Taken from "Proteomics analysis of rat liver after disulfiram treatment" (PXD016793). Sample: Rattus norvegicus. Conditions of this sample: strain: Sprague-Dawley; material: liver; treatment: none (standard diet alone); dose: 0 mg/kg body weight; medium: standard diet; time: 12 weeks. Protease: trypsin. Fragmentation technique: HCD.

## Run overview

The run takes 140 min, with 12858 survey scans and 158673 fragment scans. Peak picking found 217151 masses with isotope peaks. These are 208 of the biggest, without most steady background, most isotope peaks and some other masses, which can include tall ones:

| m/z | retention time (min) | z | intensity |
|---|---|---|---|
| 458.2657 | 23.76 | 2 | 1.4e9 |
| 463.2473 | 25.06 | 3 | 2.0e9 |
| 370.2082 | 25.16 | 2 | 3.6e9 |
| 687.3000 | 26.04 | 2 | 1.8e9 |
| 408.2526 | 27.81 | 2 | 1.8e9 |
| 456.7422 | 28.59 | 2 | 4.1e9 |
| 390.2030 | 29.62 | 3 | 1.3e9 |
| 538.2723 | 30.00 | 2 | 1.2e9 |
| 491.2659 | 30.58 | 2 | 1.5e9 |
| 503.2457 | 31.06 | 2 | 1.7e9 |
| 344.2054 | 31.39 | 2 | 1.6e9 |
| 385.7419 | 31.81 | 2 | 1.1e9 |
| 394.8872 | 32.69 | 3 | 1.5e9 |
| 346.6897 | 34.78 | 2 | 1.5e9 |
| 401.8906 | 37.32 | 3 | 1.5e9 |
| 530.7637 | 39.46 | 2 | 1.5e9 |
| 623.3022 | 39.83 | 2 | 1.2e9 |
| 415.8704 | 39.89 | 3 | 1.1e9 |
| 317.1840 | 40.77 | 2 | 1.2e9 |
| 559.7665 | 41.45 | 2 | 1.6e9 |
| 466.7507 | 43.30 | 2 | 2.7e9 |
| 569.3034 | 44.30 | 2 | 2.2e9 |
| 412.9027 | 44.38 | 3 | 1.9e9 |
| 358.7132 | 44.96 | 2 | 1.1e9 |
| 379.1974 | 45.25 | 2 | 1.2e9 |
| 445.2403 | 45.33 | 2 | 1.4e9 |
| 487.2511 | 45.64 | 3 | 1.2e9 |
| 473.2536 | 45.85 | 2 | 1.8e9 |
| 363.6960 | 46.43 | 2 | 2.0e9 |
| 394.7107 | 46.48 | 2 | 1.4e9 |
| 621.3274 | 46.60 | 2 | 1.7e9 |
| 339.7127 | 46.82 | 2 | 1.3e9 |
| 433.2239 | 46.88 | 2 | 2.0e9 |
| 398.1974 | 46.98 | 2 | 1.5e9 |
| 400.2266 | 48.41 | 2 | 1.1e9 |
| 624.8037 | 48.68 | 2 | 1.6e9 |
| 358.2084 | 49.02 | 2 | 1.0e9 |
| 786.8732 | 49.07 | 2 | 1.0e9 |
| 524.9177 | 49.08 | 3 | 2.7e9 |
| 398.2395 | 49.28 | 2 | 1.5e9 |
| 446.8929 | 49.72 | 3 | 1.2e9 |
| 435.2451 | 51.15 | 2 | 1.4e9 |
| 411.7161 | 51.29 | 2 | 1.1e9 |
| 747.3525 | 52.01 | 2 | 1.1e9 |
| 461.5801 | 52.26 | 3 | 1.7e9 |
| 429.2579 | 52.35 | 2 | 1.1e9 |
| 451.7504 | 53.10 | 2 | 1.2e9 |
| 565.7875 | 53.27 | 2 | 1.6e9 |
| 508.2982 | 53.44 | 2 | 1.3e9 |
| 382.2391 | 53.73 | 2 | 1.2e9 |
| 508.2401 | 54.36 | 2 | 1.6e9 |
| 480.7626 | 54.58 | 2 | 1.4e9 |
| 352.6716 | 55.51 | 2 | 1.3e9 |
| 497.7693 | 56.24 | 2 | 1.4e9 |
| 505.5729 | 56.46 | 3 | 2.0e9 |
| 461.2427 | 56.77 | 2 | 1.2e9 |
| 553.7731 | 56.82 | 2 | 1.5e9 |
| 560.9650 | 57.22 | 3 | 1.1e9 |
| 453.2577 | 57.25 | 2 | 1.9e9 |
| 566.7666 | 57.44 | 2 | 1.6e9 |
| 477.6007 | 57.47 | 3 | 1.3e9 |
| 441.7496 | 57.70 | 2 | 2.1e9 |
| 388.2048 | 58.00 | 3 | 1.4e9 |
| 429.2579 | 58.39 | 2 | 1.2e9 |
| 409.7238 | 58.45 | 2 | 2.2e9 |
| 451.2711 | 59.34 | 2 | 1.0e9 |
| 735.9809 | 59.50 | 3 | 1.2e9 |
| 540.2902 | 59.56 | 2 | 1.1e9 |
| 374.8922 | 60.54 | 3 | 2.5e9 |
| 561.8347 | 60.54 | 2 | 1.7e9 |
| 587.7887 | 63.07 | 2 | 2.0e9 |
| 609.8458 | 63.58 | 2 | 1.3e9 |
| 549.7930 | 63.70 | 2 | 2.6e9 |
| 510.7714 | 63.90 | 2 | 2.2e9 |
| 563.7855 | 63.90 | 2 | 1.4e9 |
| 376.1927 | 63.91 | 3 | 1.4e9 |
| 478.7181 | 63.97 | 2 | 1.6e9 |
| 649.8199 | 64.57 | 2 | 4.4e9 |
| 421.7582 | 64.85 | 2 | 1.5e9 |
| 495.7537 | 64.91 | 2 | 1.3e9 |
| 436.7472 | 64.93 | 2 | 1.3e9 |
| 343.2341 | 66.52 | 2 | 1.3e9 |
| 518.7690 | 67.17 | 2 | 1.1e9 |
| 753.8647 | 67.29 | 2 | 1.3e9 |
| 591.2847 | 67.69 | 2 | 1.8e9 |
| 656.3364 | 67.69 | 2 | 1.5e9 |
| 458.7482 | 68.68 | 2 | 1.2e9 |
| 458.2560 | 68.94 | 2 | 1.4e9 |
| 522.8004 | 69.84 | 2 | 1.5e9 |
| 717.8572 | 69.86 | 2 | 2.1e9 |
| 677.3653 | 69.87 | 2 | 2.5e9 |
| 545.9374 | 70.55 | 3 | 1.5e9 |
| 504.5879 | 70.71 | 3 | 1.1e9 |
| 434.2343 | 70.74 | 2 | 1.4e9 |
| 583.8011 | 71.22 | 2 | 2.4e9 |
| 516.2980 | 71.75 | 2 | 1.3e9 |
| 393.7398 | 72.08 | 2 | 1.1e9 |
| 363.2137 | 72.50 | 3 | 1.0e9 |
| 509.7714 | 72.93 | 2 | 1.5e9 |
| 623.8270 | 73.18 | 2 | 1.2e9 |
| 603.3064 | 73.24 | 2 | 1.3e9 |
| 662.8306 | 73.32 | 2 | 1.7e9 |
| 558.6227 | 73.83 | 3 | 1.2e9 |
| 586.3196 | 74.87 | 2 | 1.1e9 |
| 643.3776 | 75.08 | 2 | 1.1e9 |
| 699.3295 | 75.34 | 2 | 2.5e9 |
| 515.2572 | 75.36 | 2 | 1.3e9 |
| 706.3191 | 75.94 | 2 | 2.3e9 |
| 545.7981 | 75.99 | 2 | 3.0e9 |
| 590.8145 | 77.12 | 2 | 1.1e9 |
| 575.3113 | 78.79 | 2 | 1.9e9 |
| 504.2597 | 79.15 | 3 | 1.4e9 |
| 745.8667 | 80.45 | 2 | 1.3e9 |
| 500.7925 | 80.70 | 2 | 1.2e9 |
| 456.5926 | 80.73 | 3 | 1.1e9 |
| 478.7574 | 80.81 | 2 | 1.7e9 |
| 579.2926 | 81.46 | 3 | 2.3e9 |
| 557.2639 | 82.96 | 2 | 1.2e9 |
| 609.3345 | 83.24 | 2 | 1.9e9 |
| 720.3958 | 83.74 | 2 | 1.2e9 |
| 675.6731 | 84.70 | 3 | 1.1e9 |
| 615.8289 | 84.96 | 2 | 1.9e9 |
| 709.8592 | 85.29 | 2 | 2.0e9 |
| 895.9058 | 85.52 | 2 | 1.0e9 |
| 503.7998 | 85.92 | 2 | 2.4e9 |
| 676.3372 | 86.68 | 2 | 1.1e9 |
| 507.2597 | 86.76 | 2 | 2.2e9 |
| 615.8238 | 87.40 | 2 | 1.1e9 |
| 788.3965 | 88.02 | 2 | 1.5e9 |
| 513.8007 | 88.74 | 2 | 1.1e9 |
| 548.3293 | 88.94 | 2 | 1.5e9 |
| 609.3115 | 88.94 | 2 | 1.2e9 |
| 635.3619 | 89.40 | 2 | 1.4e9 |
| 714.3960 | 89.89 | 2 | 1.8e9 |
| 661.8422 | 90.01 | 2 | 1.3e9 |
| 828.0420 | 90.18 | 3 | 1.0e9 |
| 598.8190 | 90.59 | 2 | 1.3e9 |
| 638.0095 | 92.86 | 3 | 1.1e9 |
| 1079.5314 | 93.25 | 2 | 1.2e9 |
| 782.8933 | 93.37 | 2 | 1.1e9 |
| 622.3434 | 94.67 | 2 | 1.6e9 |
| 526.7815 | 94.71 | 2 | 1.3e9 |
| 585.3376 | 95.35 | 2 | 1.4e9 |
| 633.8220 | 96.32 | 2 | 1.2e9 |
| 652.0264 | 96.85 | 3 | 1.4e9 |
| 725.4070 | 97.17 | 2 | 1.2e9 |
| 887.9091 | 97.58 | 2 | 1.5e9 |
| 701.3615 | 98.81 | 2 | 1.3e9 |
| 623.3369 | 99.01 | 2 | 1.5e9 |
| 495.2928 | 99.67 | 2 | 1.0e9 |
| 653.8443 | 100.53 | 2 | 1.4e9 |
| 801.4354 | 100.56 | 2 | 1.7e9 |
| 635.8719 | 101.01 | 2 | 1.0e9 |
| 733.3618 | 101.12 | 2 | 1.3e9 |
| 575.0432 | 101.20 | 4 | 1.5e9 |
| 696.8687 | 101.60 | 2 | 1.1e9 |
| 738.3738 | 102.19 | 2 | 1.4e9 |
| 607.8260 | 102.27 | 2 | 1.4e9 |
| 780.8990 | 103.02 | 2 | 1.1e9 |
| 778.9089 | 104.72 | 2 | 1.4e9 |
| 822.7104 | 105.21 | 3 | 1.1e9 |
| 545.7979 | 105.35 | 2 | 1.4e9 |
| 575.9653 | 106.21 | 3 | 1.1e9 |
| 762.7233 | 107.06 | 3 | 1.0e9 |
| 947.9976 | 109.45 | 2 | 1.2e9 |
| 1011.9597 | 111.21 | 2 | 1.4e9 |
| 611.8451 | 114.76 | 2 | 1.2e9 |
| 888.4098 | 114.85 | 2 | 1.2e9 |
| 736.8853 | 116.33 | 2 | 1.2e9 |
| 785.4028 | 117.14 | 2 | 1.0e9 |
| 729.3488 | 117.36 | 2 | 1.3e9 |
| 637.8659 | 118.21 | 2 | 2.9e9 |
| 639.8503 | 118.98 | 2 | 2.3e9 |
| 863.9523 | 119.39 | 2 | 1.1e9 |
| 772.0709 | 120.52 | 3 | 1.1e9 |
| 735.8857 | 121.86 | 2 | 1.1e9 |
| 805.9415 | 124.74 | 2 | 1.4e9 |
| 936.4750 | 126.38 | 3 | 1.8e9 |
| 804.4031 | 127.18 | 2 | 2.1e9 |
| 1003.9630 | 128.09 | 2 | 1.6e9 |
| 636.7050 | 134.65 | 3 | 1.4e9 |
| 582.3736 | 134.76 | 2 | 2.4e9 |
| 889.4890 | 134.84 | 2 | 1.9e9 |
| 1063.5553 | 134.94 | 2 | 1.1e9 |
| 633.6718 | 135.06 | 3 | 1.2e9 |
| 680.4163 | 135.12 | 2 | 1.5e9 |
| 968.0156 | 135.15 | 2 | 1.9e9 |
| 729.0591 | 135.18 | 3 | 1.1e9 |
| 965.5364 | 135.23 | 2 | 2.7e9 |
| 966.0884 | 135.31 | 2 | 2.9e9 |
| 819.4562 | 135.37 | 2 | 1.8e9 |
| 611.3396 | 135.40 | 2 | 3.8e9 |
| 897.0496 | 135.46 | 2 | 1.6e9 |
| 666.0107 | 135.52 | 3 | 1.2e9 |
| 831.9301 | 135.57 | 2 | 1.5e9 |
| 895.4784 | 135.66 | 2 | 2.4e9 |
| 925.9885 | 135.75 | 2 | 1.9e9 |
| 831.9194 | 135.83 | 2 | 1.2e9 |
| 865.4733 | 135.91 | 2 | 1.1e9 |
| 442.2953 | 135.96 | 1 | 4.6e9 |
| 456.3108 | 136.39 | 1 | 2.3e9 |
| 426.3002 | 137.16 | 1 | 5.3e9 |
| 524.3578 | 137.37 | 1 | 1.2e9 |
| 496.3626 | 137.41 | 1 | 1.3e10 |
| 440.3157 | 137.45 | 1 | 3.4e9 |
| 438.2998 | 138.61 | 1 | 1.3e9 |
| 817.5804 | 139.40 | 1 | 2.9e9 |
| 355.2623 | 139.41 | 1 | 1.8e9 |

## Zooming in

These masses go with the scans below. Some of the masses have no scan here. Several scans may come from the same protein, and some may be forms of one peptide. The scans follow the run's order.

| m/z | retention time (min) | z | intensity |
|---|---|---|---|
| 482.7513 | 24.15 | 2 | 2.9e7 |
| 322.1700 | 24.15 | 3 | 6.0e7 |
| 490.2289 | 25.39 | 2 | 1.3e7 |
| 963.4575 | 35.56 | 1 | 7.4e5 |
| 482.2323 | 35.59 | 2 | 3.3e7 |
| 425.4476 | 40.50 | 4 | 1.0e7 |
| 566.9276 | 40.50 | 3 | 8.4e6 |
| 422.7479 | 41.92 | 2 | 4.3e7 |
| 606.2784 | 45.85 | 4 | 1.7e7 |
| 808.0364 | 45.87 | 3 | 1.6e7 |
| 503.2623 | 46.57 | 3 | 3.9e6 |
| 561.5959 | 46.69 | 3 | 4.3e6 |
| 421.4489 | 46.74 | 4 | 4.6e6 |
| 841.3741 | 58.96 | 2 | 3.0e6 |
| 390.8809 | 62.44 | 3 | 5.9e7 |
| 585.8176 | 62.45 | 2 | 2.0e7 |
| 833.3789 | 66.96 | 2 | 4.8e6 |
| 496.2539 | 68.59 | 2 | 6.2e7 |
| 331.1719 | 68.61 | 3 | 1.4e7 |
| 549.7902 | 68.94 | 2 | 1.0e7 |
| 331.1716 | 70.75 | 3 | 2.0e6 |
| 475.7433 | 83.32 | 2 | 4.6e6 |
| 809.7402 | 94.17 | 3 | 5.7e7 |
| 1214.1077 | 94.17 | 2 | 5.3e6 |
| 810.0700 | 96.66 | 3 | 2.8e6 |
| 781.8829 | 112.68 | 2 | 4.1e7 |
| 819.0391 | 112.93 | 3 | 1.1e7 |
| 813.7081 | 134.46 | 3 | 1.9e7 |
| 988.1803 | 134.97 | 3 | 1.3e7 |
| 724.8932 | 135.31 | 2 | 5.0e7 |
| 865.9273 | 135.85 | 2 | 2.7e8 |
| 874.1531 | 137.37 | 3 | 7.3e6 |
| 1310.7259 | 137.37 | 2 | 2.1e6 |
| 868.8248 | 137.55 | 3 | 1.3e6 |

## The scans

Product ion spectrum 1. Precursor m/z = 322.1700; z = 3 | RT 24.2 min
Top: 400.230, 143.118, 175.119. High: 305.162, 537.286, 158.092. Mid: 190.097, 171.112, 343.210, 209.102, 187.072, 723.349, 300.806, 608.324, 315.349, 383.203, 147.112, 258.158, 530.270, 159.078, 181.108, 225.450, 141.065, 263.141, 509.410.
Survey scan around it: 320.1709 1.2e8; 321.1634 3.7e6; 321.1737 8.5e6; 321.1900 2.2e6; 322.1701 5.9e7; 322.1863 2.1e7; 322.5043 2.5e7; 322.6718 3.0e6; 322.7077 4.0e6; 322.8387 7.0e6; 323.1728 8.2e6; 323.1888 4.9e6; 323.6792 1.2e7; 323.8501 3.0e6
Potential peptides: {"AVADAHGPAR": "high, 99%"}
Protein: Hydroxyproline dehydrogenase (Prodh2, Q2V057)
Annotated peaks: a2 (143.12), y1-NH3 (158.09), int(AD-CO) (159.08), b2 (171.11), y1 (175.12), int(AH-CO) (181.11), int(AD) (187.07), int(AH) (209.10), y3 (343.21), y4-NH3 (383.20), y4 (400.23), y5 (537.29), y6 (608.32), y7 (723.35)

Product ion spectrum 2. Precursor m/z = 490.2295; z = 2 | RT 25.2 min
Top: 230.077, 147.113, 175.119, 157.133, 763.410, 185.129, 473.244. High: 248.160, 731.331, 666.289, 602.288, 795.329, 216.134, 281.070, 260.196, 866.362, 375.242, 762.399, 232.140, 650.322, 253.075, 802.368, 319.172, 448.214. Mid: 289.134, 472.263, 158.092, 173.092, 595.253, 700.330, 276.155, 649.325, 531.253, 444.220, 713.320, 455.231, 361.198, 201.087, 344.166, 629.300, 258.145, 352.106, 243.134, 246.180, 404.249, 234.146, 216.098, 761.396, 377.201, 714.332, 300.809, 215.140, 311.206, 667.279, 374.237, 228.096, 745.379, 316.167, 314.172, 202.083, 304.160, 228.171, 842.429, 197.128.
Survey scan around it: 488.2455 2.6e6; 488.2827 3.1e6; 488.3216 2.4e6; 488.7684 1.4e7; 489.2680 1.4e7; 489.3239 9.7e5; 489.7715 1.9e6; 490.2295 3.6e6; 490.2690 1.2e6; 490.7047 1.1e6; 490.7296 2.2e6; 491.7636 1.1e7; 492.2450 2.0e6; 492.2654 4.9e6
Potential peptides: {"LAEAM[+15.9949]ESGR": "high, 99%"}
Protein: Hydroxyproline dehydrogenase (Prodh2, Q2V057)
Annotated peaks: a2 (157.13), y1-NH3 (158.09), y1 (175.12), b2 (185.13), y4-NH3(2+) (216.10), y2 (232.14), b3 (314.17), y3 (319.17), y4 (448.21), y5-CH4SO (531.25), y5 (595.25), y6-CH4SO (602.29), y6 (666.29), y7-CH4SO (731.33), y7 (795.33), y8-CH4SO (802.37), y8 (866.36)

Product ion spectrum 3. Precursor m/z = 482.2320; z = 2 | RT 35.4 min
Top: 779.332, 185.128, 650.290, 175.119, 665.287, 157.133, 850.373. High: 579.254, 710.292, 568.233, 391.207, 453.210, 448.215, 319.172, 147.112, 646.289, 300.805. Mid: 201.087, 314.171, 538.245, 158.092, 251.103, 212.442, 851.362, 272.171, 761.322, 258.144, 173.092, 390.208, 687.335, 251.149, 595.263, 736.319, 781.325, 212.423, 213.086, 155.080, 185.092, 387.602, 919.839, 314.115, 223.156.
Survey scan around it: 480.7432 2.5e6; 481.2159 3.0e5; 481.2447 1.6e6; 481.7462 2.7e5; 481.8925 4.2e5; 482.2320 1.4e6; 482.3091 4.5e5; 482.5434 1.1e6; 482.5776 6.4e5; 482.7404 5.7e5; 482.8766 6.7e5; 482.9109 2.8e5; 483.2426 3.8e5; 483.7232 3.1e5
Compared with scan 2, the neutral mass is about 15.99 Da lighter. Recurring here: scan 2's b2, b3, y1, y3 and y4. Shifted by that mass: that scan's y5 to 579.25, y6 to 650.29, y7 to 779.33, y8 to 850.37.
Potential peptides: {"LAEAMESGR": "high, 99%"}
Protein: Hydroxyproline dehydrogenase (Prodh2, Q2V057)
Annotated peaks: a2 (157.13), y1-NH3 (158.09), int(AE-CO) (173.09), y1 (175.12), b2 (185.13), int(AE) (201.09), b3 (314.17), y3 (319.17), y4 (448.22), y5 (579.25), y6 (650.29), y7-H2O (761.32), y7 (779.33), y8 (850.37)
Probably mixed in: RYAM[+15.9949]GDAPDYDR, charge 3, m/z 482.54; its peaks: b3 (391.21), y3 (453.21), b4 (538.25), y4 (568.23), b5 (595.26), y5 (665.29), b6 (710.29), b7 (781.33)

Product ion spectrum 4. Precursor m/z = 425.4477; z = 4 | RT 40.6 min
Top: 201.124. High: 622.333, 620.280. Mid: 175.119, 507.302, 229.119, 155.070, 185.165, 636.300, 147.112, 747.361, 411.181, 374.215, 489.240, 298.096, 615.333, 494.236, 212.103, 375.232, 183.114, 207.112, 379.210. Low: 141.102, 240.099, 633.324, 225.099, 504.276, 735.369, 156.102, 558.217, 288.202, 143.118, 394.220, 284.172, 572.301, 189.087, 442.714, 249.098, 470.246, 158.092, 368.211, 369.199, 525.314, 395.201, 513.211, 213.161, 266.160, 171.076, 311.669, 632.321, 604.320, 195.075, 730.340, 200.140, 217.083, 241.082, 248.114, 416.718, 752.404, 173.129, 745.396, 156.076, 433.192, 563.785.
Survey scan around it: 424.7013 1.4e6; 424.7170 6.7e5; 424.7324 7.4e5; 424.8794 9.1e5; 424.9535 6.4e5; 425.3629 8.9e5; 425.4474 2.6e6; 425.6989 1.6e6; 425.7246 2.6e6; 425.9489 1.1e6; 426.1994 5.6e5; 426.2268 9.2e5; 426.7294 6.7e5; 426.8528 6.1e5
Potential peptides: {"C[+57.0215]HLM[+15.9949]VASHNEESIR": "high, 99%"}
Protein: Hydroxyproline dehydrogenase (Prodh2, Q2V057)
Annotated peaks: y1-NH3 (158.09), y1 (175.12), y2 (288.20), b2 (298.10), y3 (375.23), b3 (411.18), y7(2+) (442.71), y4 (504.28), b4 (558.22), y5 (633.32), y6-NH3 (730.34), y6 (747.36)

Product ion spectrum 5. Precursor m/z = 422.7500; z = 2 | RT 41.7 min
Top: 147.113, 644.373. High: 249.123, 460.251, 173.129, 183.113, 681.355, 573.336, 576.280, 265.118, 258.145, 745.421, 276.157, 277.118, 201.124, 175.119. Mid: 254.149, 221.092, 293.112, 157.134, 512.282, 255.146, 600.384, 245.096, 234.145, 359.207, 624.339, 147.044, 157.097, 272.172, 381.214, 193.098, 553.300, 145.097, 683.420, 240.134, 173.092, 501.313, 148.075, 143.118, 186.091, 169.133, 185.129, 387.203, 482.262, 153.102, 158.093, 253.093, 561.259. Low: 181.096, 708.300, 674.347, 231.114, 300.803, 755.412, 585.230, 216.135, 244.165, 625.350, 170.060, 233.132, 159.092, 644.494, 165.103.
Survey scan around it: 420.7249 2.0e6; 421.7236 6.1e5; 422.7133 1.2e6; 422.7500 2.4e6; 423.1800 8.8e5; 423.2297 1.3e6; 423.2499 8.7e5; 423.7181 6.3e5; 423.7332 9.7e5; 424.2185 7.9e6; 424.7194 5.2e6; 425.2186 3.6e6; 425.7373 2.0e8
Potential peptides: {"VTALTSPR": "high, 99%"}
Protein: Hydroxyproline dehydrogenase (Prodh2, Q2V057)
Annotated peaks: y1-NH3 (158.09), a2 (173.13), y1 (175.12), b2-H2O (183.11), b2 (201.12), a3 (244.17), b3-H2O (254.15), y2-NH3 (255.15), y2 (272.17), y3 (359.21), y4 (460.25), y5 (573.34), y6 (644.37), y7 (745.42)
Probably mixed in: YGAATFSK, charge 2, m/z 422.71; its peaks: y1 (147.11), b2 (221.09), y2 (234.15), y3 (381.21), y4 (482.26), y5 (553.30), y6 (624.34), y7 (681.36)

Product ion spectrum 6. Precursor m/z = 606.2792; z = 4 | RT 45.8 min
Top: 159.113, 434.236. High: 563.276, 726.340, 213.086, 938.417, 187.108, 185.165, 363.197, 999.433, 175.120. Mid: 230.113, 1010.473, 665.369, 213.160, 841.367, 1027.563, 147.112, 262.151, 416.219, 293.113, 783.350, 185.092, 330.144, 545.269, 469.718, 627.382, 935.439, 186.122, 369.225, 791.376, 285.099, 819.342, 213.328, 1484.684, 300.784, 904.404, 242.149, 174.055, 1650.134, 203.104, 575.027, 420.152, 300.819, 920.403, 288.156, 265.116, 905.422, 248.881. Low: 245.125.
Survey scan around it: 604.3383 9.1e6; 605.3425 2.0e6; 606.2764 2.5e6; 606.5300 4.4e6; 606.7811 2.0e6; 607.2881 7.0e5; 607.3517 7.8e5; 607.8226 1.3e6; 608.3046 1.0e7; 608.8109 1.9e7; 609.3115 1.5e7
Potential peptides: {"SVTQLHGKEDC[+57.0215]TQPDYEATSR": "high, 99%"}
Protein: Hydroxyproline dehydrogenase (Prodh2, Q2V057)
Annotated peaks: a2 (159.11), y1 (175.12), int(PD-CO) (185.09), int(GK) (186.12), b2 (187.11), int(PD) (213.09), int(TQ) (230.11), int(QL) (242.15), y2-NH3 (245.13), y2 (262.15), b3 (288.16), int(YE) (293.11), y3 (363.20), b4 (416.22), y4 (434.24), y8(2+) (469.72), y5-H2O (545.27), y5 (563.28), y6 (726.34), b14(2+) (791.38), y7 (841.37), y8-H2O (920.40), y8 (938.42), b13 (1484.68)

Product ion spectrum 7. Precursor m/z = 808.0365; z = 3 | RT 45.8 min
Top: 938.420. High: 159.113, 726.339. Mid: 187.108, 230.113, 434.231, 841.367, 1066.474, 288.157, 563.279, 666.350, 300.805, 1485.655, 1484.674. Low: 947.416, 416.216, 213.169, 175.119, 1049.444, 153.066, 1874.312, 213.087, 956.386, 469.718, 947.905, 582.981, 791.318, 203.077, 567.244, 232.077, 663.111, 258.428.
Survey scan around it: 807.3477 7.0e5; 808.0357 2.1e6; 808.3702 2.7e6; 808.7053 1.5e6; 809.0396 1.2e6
Same neutral mass as scan 6, at another charge and at about the same time. Shared peaks include that scan's b13, y1, y4, y5, y6, y7, y8 and y8(2+).
Potential peptides: {"SVTQLHGKEDC[+57.0215]TQPDYEATSR": "high, 99%"}
Protein: Hydroxyproline dehydrogenase (Prodh2, Q2V057)
Annotated peaks: a2 (159.11), y1 (175.12), b2 (187.11), int(PD) (213.09), int(TQ) (230.11), b3 (288.16), b4 (416.22), y4 (434.23), y8(2+) (469.72), y5 (563.28), b6 (666.35), y6 (726.34), y7 (841.37), y8 (938.42), y16(2+) (947.42), y9-NH3 (1049.44), y9 (1066.47), b13 (1484.67)

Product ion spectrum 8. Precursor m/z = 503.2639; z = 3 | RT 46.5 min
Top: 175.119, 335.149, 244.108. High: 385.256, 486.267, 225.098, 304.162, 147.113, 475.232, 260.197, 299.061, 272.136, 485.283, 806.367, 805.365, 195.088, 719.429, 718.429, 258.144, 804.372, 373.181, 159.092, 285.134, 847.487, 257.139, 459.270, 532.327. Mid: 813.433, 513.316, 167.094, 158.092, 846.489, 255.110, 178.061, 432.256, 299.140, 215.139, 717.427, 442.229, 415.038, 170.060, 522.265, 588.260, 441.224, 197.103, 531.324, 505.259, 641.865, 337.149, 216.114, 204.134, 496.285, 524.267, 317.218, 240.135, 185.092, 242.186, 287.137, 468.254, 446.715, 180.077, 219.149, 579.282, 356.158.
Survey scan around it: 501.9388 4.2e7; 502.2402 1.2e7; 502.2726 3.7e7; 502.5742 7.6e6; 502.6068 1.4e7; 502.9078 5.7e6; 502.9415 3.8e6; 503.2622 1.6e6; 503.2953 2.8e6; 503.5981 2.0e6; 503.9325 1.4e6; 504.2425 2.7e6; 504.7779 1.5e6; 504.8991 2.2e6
Potential peptides: {"GHSKPSTGGWQPLR": "fairly high, 85%"}
Protein: Hydroxyproline dehydrogenase (Prodh2, Q2V057)
Annotated peaks: y1-NH3 (158.09), immonium W (159.09), a2 (167.09), y1 (175.12), b2 (195.09), y3 (385.26), y4-NH3 (496.29), y4 (513.32), y7 (813.43)

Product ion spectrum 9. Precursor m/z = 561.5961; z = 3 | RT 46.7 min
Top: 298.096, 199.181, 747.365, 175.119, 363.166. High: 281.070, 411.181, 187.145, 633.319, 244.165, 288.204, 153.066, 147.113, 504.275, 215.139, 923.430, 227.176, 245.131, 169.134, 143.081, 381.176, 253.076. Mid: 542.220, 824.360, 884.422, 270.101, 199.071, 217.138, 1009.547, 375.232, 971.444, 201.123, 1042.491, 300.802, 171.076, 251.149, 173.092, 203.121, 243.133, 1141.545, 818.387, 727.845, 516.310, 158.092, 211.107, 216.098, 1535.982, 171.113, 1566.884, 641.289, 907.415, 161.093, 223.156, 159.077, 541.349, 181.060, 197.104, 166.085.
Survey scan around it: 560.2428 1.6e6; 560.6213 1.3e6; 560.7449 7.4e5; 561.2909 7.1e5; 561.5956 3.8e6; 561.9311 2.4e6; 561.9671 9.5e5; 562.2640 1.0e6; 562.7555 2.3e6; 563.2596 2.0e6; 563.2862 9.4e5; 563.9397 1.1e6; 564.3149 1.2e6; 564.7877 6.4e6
Relative to scan 4, this peptide measures about 16.00 Da lighter. Recurring here: scan 4's b2, b3, y1, y2, y3, y4, y5 and y6. Shifted by that mass: that scan's b4 to 542.22.
Potential peptides: {"C[+57.0215]HLMVASHNEESIR": "high, 99%"}
Protein: Hydroxyproline dehydrogenase (Prodh2, Q2V057)
Annotated peaks: y1-NH3 (158.09), y1 (175.12), a2 (270.10), y2 (288.20), b2 (298.10), y3 (375.23), b3 (411.18), y4 (504.28), b4 (542.22), y5 (633.32), b5 (641.29), y6 (747.37), y7 (884.42), y8 (971.44), y9 (1042.49), y10 (1141.55)

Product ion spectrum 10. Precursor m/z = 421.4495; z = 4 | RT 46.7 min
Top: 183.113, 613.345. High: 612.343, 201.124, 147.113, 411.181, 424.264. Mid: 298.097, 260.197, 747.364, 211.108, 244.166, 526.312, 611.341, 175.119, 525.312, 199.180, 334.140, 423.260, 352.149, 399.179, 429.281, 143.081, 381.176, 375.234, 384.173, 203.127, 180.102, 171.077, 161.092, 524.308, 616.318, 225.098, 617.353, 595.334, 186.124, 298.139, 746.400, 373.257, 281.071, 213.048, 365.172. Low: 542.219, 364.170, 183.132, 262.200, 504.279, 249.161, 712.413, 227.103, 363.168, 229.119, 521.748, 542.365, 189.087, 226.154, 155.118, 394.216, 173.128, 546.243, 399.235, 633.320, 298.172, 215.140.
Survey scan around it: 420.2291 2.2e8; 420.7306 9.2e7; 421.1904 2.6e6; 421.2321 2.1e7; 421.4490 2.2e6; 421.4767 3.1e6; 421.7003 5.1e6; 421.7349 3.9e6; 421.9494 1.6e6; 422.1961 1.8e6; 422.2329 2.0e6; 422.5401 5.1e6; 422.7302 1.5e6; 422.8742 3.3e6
The same neutral mass as scan 9, in a different charge state and at about the same time. Shared peaks include scan 9's b2, b3, b4, y1, y3, y4, y5 and y6.
Potential peptides: {"C[+57.0215]HLMVASHNEESIR": "fairly high, 90%"}
Protein: Hydroxyproline dehydrogenase (Prodh2, Q2V057)
Annotated peaks: y1 (175.12), b2 (298.10), y3 (375.23), b3 (411.18), y4 (504.28), y9(2+) (521.75), b4 (542.22), y5 (633.32), y6 (747.36)

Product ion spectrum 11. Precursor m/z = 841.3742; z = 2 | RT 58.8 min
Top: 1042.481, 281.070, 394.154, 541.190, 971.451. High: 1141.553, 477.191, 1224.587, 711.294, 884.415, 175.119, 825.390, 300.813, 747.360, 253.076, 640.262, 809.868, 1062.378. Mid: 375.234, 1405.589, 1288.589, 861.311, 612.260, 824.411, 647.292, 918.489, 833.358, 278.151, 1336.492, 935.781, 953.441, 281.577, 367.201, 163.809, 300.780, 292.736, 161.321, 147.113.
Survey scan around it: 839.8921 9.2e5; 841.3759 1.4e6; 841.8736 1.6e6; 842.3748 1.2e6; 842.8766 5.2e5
Compared with scan 4, this peptide measures about 17.03 Da lighter. The peaks in common include that scan's y1, y3 and y6. Moved by the same mass: that scan's b2 to 281.07, b3 to 394.15, b4 to 541.19.
Potential peptides: {"C[+39.9949]HLM[+15.9949]VASHNEESIR": "medium, 75%"}
Protein: Hydroxyproline dehydrogenase (Prodh2, Q2V057), if the peptide is right
Annotated peaks: y1 (175.12), a2 (253.08), b2 (281.07), y3 (375.23), b3 (394.15), b4-CH4SO (477.19), b4 (541.19), a5 (612.26), b5 (640.26), b6-CH4SO (647.29), b6 (711.29), y6 (747.36), y7 (884.42), y8-H2O (953.44), y8 (971.45), y9 (1042.48), y10 (1141.55), y11-CH4SO (1224.59), y11 (1288.59)

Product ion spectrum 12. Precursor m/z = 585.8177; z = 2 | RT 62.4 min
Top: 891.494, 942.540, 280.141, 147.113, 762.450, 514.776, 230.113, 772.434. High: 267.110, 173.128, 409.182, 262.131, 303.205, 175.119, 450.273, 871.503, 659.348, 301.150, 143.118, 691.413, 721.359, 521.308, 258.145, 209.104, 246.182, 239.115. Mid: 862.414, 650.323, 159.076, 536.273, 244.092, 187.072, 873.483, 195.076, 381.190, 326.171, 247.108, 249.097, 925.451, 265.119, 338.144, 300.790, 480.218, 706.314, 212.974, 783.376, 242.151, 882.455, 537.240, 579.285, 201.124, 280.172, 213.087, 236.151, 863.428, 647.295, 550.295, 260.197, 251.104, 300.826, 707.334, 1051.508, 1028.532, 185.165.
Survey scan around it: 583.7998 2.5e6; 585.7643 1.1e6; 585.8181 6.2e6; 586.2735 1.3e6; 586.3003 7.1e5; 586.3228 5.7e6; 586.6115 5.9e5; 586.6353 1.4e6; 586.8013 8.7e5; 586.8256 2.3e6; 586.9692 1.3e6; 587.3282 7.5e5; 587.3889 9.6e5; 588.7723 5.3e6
Potential peptides: {"AAHEAGLAFGVK": "high, 99%"}
Protein: Hydroxyproline dehydrogenase (Prodh2, Q2V057)
Annotated peaks: y1 (147.11), int(AH) (209.10), int(HE-CO) (239.12), int(AGL) (242.15), y2 (246.18), int(HE-H2O) (249.10), b3-H2O (262.13), int(HE) (267.11), b3 (280.14), y3 (303.21), int(AHE) (338.14), a4 (381.19), b4 (409.18), y4 (450.27), b5 (480.22), y10(2+) (514.78), y5 (521.31), b6 (537.24), y11(2+) (550.30), b7 (650.32), y7 (691.41), b8 (721.36), y8 (762.45), y9-H2O (873.48), y9 (891.49), b10 (925.45)

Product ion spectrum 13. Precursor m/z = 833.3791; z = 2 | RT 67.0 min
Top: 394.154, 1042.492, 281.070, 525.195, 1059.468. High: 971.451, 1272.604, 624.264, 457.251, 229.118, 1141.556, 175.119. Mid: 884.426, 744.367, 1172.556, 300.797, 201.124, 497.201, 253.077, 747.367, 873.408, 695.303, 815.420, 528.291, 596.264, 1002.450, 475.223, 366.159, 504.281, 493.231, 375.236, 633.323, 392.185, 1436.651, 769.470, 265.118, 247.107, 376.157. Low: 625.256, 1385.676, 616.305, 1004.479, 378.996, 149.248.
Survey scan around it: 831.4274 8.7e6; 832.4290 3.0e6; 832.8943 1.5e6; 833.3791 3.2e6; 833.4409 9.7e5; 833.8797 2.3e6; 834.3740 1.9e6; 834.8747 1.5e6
Relative to scan 9, this peptide measures about 17.02 Da lighter. The peaks in common include that scan's y3, y4, y5, y6, y7, y8, y9 and y10. Shifted by that mass: that scan's b2 to 281.07, b3 to 394.15, b4 to 525.20, b5 to 624.26.
Potential peptides: {"C[+39.9949]HLMVASHNEESIR": "medium, 75%"}
Protein: Hydroxyproline dehydrogenase (Prodh2, Q2V057), if the peptide is right
Annotated peaks: y1 (175.12), int(SI) (201.12), a2 (253.08), b2 (281.07), a3 (366.16), y3 (375.24), b3 (394.15), a4 (497.20), y4 (504.28), b4 (525.20), b5 (624.26), y5 (633.32), b6 (695.30), y6 (747.37), y7 (884.43), y8 (971.45), y9 (1042.49), y10 (1141.56), y11 (1272.60), y12 (1385.68)

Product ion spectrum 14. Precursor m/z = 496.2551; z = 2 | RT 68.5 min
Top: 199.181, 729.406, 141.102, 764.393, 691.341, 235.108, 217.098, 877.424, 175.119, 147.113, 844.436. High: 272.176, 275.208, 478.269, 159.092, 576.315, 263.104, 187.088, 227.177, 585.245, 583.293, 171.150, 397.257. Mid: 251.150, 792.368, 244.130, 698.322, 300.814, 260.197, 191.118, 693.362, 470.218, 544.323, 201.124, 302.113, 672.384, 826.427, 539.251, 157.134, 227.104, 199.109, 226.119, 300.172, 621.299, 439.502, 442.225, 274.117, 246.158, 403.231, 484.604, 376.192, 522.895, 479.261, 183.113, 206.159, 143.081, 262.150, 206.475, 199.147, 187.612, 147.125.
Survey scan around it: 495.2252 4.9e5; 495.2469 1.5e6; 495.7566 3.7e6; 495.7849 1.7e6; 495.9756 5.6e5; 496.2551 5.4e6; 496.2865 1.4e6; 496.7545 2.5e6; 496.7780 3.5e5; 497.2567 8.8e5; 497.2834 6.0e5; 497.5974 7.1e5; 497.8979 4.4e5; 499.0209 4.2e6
Potential peptides: {"FDGGAFHLK": "high, 99%"}
Protein: Hydroxyproline dehydrogenase (Prodh2, Q2V057)
Annotated peaks: y1 (147.11), a2 (235.11), y2 (260.20), b2 (263.10), b3-H2O (302.11), y3 (397.26), y4 (544.32), y6 (672.38), y7 (729.41), y8-H2O (826.43), y8 (844.44)

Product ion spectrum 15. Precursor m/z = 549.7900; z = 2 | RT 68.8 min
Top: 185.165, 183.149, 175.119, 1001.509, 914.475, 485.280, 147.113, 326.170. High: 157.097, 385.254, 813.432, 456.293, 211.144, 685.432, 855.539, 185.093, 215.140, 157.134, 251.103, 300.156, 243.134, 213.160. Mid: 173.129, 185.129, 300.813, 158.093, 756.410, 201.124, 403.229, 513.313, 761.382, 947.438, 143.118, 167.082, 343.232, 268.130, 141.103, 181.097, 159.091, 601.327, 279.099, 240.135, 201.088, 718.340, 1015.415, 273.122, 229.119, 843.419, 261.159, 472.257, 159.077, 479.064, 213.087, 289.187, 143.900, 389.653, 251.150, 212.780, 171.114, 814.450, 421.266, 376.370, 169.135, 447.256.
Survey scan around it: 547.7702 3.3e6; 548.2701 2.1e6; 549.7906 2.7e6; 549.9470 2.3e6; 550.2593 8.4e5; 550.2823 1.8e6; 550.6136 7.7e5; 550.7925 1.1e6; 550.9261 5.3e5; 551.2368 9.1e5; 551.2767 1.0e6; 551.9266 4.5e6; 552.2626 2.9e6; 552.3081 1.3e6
Relative to scan 8, this peptide measures about 409.20 Da lighter. Recurring here: scan 8's y1, y3, y4 and y7.
Potential peptides: {"PSTGGWQPLR": "high, 99%"}
Protein: Hydroxyproline dehydrogenase (Prodh2, Q2V057)
Annotated peaks: a2 (157.10), y1-NH3 (158.09), immonium W (159.09), b2-H2O (167.08), y1 (175.12), b2 (185.09), b3-H2O (268.13), y3 (385.25), y4 (513.31), y6 (756.41), y7 (813.43), y8 (914.48), y9 (1001.51)

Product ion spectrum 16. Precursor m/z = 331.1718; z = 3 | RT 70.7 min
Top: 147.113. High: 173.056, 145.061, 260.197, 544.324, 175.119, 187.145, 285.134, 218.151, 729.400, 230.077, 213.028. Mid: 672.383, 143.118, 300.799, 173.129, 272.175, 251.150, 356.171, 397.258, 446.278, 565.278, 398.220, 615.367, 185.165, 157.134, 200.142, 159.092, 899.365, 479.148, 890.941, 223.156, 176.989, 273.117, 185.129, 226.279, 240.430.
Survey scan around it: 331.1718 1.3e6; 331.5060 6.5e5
The same neutral mass as scan 14, in a different charge state, but 2 min later. Recurring here: that scan's y1, y2, y3, y4, y6 and y7.
Potential peptides: {"FDGGAFHLK": "high, 99%"}
Protein: Hydroxyproline dehydrogenase (Prodh2, Q2V057)
Annotated peaks: y1 (147.11), int(DGG) (230.08), y2 (260.20), int(AFH) (356.17), y3 (397.26), int(FHL) (398.22), y4 (544.32), y5 (615.37), y6 (672.38), y7 (729.40)

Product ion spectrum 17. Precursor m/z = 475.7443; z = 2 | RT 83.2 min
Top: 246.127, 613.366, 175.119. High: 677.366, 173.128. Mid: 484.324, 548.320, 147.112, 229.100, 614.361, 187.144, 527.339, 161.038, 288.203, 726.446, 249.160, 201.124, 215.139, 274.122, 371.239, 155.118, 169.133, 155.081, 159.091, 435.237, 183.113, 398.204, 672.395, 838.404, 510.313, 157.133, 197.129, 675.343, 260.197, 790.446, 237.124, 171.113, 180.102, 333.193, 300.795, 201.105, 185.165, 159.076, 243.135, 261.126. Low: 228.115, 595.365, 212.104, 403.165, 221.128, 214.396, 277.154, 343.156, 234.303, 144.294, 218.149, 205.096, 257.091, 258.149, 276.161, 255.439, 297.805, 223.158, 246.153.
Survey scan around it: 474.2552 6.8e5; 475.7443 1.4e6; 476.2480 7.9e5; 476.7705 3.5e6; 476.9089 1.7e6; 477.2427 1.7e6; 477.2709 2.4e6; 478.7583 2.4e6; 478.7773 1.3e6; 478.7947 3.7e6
Potential peptides: {"C[+57.0215]LELM[+15.9949]LR": "high, 99%"}
Protein: Hydroxyproline dehydrogenase (Prodh2, Q2V057)
Annotated peaks: y1 (175.12), a2 (246.13), b2 (274.12), y2 (288.20), y3-CH4SO (371.24), b3 (403.17), y3 (435.24), y4-CH4SO (484.32), y4 (548.32), y5-CH4SO (613.37), y5 (677.37), y6-CH4SO (726.45), y6 (790.45)

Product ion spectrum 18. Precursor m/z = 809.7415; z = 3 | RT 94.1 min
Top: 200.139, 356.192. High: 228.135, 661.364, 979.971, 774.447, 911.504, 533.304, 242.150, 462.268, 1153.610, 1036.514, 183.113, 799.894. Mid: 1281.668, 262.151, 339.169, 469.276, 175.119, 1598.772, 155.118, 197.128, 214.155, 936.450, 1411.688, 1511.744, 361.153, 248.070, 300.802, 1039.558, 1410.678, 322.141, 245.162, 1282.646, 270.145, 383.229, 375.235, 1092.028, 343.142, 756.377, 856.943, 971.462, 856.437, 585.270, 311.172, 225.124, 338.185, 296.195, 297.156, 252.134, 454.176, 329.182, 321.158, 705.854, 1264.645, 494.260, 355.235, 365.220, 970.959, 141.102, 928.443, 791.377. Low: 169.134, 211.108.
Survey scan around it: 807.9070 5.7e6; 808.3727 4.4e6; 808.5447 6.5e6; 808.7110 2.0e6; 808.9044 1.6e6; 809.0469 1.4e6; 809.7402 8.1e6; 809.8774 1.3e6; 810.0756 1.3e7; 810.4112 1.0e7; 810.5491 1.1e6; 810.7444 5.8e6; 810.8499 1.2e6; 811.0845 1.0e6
Potential peptides: {"NLQLSC[+57.0215]LSTEQNQHLQASLSR": "high, 99%"}
Protein: Hydroxyproline dehydrogenase (Prodh2, Q2V057)
Annotated peaks: y1 (175.12), a2 (200.14), b2-NH3 (211.11), int(LQ-CO) (214.16), b2 (228.14), int(LQ) (242.15), int(SC[+57.0215]) (248.07), y2 (262.15), int(QLS-H2O) (311.17), int(QLS) (329.18), b3-H2O (338.19), b3-NH3 (339.17), int(LSC[+57.0215]-H2O) (343.14), int(LQL) (355.24), b3 (356.19), int(LSC[+57.0215]) (361.15), y3 (375.24), y4 (462.27), b4 (469.28), y5 (533.30), y6 (661.36), y12(2+) (705.85), y13(2+) (756.38), y7 (774.45), y14-NH3(2+) (791.38), y14(2+) (799.89), y15(2+) (856.44), y15(2+) isotope (856.94), y8 (911.50), y16(2+) (936.45), y17-H2O(2+) (970.96), y17-NH3(2+) (971.46), y17(2+) (979.97), y18(2+) (1036.51), y9 (1039.56), y19-NH3(2+) (1092.03), y10 (1153.61), y11-NH3 (1264.65), y11 (1281.67), y13 (1511.74), y14 (1598.77)

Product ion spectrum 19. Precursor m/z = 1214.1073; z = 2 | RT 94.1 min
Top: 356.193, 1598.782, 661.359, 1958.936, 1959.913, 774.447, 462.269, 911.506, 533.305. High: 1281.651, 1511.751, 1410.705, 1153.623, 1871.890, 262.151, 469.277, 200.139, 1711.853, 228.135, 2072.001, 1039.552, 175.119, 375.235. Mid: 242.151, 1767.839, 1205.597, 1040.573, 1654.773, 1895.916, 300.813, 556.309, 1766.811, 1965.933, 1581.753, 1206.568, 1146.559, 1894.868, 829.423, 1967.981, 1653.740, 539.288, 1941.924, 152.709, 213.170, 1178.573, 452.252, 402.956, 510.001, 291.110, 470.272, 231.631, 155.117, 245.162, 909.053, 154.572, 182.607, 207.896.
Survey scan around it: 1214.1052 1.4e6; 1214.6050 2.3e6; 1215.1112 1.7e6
Same neutral mass as scan 18, in a different charge state and at about the same time. Shared peaks include that scan's y6, y7, y8, y9, y10, y11, y13 and y14.
Potential peptides: {"NLQLSC[+57.0215]LSTEQNQHLQASLSR": "high, 99%"}
Protein: Hydroxyproline dehydrogenase (Prodh2, Q2V057)
Annotated peaks: y1 (175.12), a2 (200.14), b2 (228.14), int(LQ) (242.15), y2 (262.15), b3 (356.19), y3 (375.24), b4-NH3 (452.25), y4 (462.27), b4 (469.28), y5 (533.31), b5-NH3 (539.29), b5 (556.31), y6 (661.36), y7 (774.45), b7 (829.42), y8 (911.51), y9 (1039.55), b10 (1146.56), y10 (1153.62), parent-NH3(2+) (1205.60), y11 (1281.65), y12 (1410.71), y13 (1511.75), y14-NH3 (1581.75), y14 (1598.78), b14 (1653.74), y15 (1711.85), y16 (1871.89), y17-NH3 (1941.92), y17 (1958.94), b17 (1965.93), y18 (2072.00)

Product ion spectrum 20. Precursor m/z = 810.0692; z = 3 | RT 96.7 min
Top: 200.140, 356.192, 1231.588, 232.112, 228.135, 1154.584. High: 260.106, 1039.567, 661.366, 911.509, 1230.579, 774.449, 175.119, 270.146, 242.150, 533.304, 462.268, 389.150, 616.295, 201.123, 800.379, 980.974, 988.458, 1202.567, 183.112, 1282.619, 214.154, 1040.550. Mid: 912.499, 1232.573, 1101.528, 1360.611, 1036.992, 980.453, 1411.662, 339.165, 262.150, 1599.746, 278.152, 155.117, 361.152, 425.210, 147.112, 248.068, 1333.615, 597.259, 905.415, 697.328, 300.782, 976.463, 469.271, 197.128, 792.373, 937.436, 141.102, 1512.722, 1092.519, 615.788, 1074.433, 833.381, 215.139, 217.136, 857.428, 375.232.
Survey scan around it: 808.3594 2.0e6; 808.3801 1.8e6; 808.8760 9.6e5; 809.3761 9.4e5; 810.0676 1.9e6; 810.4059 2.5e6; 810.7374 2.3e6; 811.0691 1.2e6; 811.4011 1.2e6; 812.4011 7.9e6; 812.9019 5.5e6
Potential peptides: {"NLQLSC[+57.0215]LSTEQNQ[+0.9840]HLQASLSR": "low, 50%", "NLQLSC[+57.0215]LSTEQN[+0.9840]QHLQASLSR": "low, 45%"}
Protein: Hydroxyproline dehydrogenase (Prodh2, Q2V057)
Annotated peaks for the leading candidate: y1 (175.12), int(LS-H2O) (183.11), a2 (200.14), int(LS) (201.12), int(LQ-CO) (214.15), b2 (228.14), int(LQ) (242.15), int(SC[+57.0215]) (248.07), y2 (262.15), b3-NH3 (339.17), b3 (356.19), int(LSC[+57.0215]) (361.15), y3 (375.23), y4 (462.27), b4 (469.27), y5 (533.30), y6 (661.37), y7 (774.45), y14(2+) (800.38), y8 (911.51), y17(2+) (980.45), y18(2+) (1036.99), y9 (1040.55), y19-NH3(2+) (1092.52), y10 (1154.58), y13 (1512.72), y14 (1599.75)

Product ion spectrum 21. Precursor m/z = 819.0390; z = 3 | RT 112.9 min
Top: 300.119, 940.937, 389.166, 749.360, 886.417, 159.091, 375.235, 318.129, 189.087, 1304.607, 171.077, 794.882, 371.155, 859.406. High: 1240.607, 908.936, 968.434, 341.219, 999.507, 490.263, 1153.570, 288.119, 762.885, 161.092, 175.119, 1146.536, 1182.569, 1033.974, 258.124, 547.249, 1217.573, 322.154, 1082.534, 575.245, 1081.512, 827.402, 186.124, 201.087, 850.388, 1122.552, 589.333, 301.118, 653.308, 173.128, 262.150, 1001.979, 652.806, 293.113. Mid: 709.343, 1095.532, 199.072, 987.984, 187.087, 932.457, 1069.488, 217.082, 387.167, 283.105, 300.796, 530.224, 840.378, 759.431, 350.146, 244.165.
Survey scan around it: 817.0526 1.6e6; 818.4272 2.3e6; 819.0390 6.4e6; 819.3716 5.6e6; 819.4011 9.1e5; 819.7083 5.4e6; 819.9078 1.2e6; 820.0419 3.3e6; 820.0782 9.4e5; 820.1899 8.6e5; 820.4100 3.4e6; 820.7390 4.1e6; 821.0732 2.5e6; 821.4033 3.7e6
Potential peptides: {"TSEAWYEGNLSAM[+15.9949]LHC[+57.0215]VDLSR": "high, 99%"}
Protein: Hydroxyproline dehydrogenase (Prodh2, Q2V057)
Annotated peaks: immonium W (159.09), a2 (161.09), b2-H2O (171.08), y1 (175.12), b2 (189.09), int(SE-H2O) (199.07), int(EA) (201.09), int(SE) (217.08), int(AW) (258.12), y2 (262.15), int(SEA) (288.12), int(YE) (293.11), b3-H2O (300.12), b3 (318.13), int(WY-CO) (322.15), int(WY) (350.15), b4-H2O (371.16), y3 (375.24), int(EAW) (387.17), b4 (389.17), y4 (490.26), a5 (547.25), b5 (575.25), y5 (589.33), y11(2+) (652.81), y11(2+) isotope (653.31), y12(2+) (709.34), y6 (749.36), y14-CH4SO(2+) (762.89), y14(2+) (794.88), y15-CH4SO(2+) (827.40), y15-H2O(2+) (850.39), y15(2+) (859.41), y7 (886.42), y16-CH4SO(2+) (908.94), y16(2+) (940.94), y8 (999.51), y17-CH4SO(2+) (1001.98), y17(2+) (1033.97), y18(2+) (1069.49), y9-CH4SO (1082.53), y9 (1146.54), y10-CH4SO (1153.57), y10 (1217.57), y11-CH4SO (1240.61), y11 (1304.61)

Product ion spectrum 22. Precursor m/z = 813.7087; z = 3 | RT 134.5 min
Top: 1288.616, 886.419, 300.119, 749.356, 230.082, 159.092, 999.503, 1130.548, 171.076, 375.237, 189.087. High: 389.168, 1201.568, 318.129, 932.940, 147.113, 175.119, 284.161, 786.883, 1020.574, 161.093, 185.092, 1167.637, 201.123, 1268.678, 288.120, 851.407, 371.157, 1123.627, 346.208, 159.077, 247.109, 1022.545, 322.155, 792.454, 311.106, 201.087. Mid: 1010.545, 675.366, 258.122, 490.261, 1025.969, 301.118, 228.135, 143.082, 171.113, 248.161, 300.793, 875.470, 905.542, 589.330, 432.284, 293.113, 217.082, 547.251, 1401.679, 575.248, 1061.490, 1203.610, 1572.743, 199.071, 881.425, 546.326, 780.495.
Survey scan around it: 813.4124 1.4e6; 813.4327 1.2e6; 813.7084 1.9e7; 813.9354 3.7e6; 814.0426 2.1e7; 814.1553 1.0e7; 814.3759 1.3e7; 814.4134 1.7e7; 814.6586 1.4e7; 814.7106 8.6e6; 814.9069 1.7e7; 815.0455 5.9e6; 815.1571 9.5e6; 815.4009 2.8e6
Against scan 21, this peptide measures about 15.99 Da lighter. Shared peaks include that scan's b5, y1, y3, y4, y5, y6, y7 and y8. Shifted by that mass, divided by the ion's charge: that scan's y9 to 1130.55, y10 to 1201.57, y11 to 1288.62, y14(2+) to 786.88, y15(2+) to 851.41.
Potential peptides: {"TSEAWYEGNLSAMLHC[+57.0215]VDLSR": "high, 99%"}
Protein: Hydroxyproline dehydrogenase (Prodh2, Q2V057)
Annotated peaks: int(SA) (159.08), immonium W (159.09), a2 (161.09), b2-H2O (171.08), y1 (175.12), b2 (189.09), int(SE-H2O) (199.07), int(EA) (201.09), int(LS) (201.12), int(SE) (217.08), int(NL) (228.14), int(AW) (258.12), int(SEA) (288.12), int(YE) (293.11), b3-H2O (300.12), b3 (318.13), b4-H2O (371.16), y3 (375.24), b4 (389.17), y4 (490.26), a5 (547.25), b5 (575.25), y5 (589.33), y6 (749.36), y14(2+) (786.88), y15(2+) (851.41), y7 (886.42), y16(2+) (932.94), y8 (999.50), y17(2+) (1025.97), y18(2+) (1061.49), y9 (1130.55), y10 (1201.57), y11 (1288.62), y12 (1401.68), y14 (1572.74)

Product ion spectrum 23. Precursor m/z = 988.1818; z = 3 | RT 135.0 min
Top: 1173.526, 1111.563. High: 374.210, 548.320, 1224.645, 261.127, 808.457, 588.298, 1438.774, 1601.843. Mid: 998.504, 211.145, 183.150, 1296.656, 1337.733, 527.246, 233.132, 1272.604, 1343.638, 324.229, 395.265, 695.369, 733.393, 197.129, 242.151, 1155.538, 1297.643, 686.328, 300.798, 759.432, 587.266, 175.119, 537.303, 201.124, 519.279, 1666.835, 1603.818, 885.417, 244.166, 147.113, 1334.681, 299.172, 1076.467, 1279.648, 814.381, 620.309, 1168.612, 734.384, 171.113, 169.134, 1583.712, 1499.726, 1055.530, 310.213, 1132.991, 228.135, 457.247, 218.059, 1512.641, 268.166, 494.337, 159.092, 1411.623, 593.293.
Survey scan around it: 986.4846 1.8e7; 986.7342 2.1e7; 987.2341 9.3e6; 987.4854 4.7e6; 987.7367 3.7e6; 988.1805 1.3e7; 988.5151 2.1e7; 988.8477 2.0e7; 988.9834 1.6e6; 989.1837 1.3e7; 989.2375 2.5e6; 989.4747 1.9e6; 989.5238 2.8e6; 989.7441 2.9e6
Potential peptides: {"GC[+57.0215]VQQLQAIGLQPLLAVPTEEEPDSAAK": "high, 99%"}
Protein: Hydroxyproline dehydrogenase (Prodh2, Q2V057)
Annotated peaks: y1 (147.11), y2-NH3 (201.12), b2 (218.06), int(AIG) (242.15), int(AVP) (268.17), int(GLQ) (299.17), int(PLL) (324.23), int(PLLA) (395.27), y11(2+) (587.27), y6 (588.30), b6 (686.33), b7 (814.38), b8 (885.42), b9 (998.50), b10 (1055.53), y10 (1076.47), b11 (1168.61), y11 (1173.53), y12 (1272.60), b12-NH3 (1279.65), b12 (1296.66), y13 (1343.64), y16 (1666.84)
Probably mixed in: TITHELLPSINDIAAVGPESFYATNDHYFADPYLR, charge 4, m/z 988.49; its peaks: y1 (175.12), y4 (548.32), b6 (695.37), y6 (734.38), b7 (808.46)

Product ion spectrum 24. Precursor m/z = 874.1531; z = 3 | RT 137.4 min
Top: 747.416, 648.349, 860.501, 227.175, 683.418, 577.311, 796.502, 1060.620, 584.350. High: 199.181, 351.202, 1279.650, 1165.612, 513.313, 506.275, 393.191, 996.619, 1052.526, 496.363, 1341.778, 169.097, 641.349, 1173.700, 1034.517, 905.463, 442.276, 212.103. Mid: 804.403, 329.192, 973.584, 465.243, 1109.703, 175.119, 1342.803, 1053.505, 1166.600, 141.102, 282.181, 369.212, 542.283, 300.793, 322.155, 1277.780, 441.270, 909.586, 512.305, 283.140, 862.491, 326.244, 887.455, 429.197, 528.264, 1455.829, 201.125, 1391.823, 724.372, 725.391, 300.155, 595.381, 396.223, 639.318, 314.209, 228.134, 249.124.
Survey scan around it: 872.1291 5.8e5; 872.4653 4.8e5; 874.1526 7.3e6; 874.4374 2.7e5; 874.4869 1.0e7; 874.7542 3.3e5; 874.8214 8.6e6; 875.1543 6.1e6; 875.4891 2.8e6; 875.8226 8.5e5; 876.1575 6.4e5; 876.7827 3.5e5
Potential peptides: {"LLVDAEYTFINPALSLLVAALAM[+15.9949]R": "high, 99%"}
Protein: Hydroxyproline dehydrogenase (Prodh2, Q2V057)
Annotated peaks: int(PA-CO) (141.10), int(PA) (169.10), y1 (175.12), a2 (199.18), int(LS) (201.13), int(NP) (212.10), b2 (227.18), int(IN) (228.13), int(TF) (249.12), int(PAL) (282.18), int(NPA) (283.14), int(LSL) (314.21), y2 (322.16), b3 (326.24), y3-CH4SO (329.19), int(PALS) (369.21), y3 (393.19), int(INPA) (396.22), b4 (441.27), y4-CH4SO (442.28), y4 (506.28), b5 (512.31), y5-CH4SO (513.31), y5 (577.31), y6-CH4SO (584.35), int(PALSLL) (595.38), b6 (641.35), y6 (648.35), y7-CH4SO (683.42), y7 (747.42), y8-CH4SO (796.50), b7 (804.40), y8 (860.50), b8-H2O (887.46), b8 (905.46), y9-CH4SO (909.59), y9 (973.58), y10-CH4SO (996.62), b9-H2O (1034.52), b9 (1052.53), y10 (1060.62), y11-CH4SO (1109.70), b10 (1165.61), y11 (1173.70), b11 (1279.65), y13 (1341.78), y14 (1455.83)

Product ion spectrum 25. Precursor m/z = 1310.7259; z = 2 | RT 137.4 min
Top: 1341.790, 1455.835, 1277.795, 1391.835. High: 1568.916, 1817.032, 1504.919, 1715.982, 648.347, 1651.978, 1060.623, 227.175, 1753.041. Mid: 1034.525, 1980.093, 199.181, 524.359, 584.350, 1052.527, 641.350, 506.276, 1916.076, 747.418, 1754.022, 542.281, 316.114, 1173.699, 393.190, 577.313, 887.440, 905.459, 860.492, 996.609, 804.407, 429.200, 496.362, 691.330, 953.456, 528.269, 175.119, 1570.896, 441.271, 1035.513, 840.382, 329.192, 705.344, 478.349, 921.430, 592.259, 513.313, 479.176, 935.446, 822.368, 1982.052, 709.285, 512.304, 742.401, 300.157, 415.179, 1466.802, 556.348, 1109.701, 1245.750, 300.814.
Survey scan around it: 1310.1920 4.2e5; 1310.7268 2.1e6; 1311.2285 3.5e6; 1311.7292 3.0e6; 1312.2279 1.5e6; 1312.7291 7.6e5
The same neutral mass as scan 24, at another charge and at about the same time. Shared peaks include that scan's y5, y6, y7, y8, y10, y11, y13 and y14.
Potential peptides: {"LLVDAEYTFINPALSLLVAALAM[+15.9949]R": "high, 99%"}
Protein: Hydroxyproline dehydrogenase (Prodh2, Q2V057)
Annotated peaks: y1 (175.12), a2 (199.18), b2 (227.18), int(DAE) (316.11), y3-CH4SO (329.19), y3 (393.19), int(VDAE) (415.18), b4 (441.27), int(DAEY) (479.18), y4 (506.28), b5 (512.30), y5-CH4SO (513.31), y5 (577.31), y6-CH4SO (584.35), b6 (641.35), y6 (648.35), y7 (747.42), b7 (804.41), y8 (860.49), b8-H2O (887.44), b8 (905.46), b9-H2O (1034.53), b9 (1052.53), y10 (1060.62), y11-CH4SO (1109.70), y11 (1173.70), y13-CH4SO (1277.80), y13 (1341.79), y14-CH4SO (1391.84), y14 (1455.84), y15-CH4SO (1504.92), y15 (1568.92), y16-CH4SO (1651.98), y16 (1715.98), y17-CH4SO (1753.04), y17 (1817.03), y18 (1980.09)

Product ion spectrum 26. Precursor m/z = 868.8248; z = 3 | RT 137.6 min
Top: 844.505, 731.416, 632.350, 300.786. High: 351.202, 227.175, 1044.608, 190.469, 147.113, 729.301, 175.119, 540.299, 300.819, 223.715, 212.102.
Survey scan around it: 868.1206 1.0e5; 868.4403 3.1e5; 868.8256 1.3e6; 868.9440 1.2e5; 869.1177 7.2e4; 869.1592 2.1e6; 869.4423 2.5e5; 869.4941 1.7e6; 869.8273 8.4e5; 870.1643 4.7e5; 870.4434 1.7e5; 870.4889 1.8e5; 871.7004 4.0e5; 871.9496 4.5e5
Against scan 25, the neutral mass is about 15.98 Da lighter. Shared peaks include that scan's b2 and y1. Shifted by that mass: scan 25's y6 to 632.35, y7 to 731.42, y8 to 844.51.
Potential peptides: {"LLVDAEYTFINPALSLLVAALAMR": "fairly high, 90%"}
Protein: Hydroxyproline dehydrogenase (Prodh2, Q2V057)
Annotated peaks: y1 (175.12), int(NP) (212.10), b2 (227.18), y6 (632.35), y7 (731.42), y8 (844.51), y10 (1044.61)

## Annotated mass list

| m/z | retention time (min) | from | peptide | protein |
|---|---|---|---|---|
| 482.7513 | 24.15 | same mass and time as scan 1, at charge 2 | AVADAHGPAR | Prodh2 |
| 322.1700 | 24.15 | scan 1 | AVADAHGPAR | Prodh2 |
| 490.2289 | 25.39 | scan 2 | LAEAM[+15.9949]ESGR | Prodh2 |
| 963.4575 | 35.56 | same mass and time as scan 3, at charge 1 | LAEAMESGR | Prodh2 |
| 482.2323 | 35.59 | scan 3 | LAEAMESGR | Prodh2 |
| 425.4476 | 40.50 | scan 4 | C[+57.0215]HLM[+15.9949]VASHNEESIR | Prodh2 |
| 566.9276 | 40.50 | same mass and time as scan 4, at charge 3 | C[+57.0215]HLM[+15.9949]VASHNEESIR | Prodh2 |
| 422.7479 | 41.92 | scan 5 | VTALTSPR | Prodh2 |
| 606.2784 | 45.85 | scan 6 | SVTQLHGKEDC[+57.0215]TQPDYEATSR | Prodh2 |
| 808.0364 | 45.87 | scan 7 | SVTQLHGKEDC[+57.0215]TQPDYEATSR | Prodh2 |
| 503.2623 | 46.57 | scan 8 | GHSKPSTGGWQPLR | Prodh2 |
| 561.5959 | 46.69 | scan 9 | C[+57.0215]HLMVASHNEESIR | Prodh2 |
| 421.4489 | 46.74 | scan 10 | C[+57.0215]HLMVASHNEESIR | Prodh2 |
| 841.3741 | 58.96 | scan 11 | C[+39.9949]HLM[+15.9949]VASHNEESIR (uncertain) | Prodh2, if the peptide is right |
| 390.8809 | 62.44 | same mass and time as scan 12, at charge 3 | AAHEAGLAFGVK | Prodh2 |
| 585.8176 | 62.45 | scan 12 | AAHEAGLAFGVK | Prodh2 |
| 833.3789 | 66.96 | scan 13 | C[+39.9949]HLMVASHNEESIR (uncertain) | Prodh2, if the peptide is right |
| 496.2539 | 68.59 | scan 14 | FDGGAFHLK | Prodh2 |
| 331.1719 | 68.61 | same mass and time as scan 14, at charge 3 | FDGGAFHLK | Prodh2 |
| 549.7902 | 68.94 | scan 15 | PSTGGWQPLR | Prodh2 |
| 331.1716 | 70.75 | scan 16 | FDGGAFHLK | Prodh2 |
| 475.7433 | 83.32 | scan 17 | C[+57.0215]LELM[+15.9949]LR | Prodh2 |
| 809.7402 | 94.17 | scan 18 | NLQLSC[+57.0215]LSTEQNQHLQASLSR | Prodh2 |
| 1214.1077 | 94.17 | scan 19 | NLQLSC[+57.0215]LSTEQNQHLQASLSR | Prodh2 |
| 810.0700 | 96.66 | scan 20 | NLQLSC[+57.0215]LSTEQNQ[+0.9840]HLQASLSR (site uncertain) | Prodh2 |
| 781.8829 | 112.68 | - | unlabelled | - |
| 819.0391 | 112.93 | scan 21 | TSEAWYEGNLSAM[+15.9949]LHC[+57.0215]VDLSR | Prodh2 |
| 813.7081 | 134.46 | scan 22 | TSEAWYEGNLSAMLHC[+57.0215]VDLSR | Prodh2 |
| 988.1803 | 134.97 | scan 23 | GC[+57.0215]VQQLQAIGLQPLLAVPTEEEPDSAAK | Prodh2 |
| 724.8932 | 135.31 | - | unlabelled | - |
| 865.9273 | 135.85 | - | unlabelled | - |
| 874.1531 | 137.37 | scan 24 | LLVDAEYTFINPALSLLVAALAM[+15.9949]R | Prodh2 |
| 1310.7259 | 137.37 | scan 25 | LLVDAEYTFINPALSLLVAALAM[+15.9949]R | Prodh2 |
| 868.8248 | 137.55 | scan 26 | LLVDAEYTFINPALSLLVAALAMR | Prodh2 |

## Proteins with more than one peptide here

- Scans 1, 2, 3, 4, 5, 6, 7, 8, 9, 10, 12, 14, 15, 16, 17, 18, 19, 20, 21, 22, 23, 24, 25 and 26: 14 peptides of Hydroxyproline dehydrogenase (Prodh2, Q2V057). These scans cover residues 10-32, 95-153, 161-168, 191-220, 235-258, 290-301, 313-333, 338-344 and 353-366 of its 456 residues. Scans 11 and 13 may belong here too.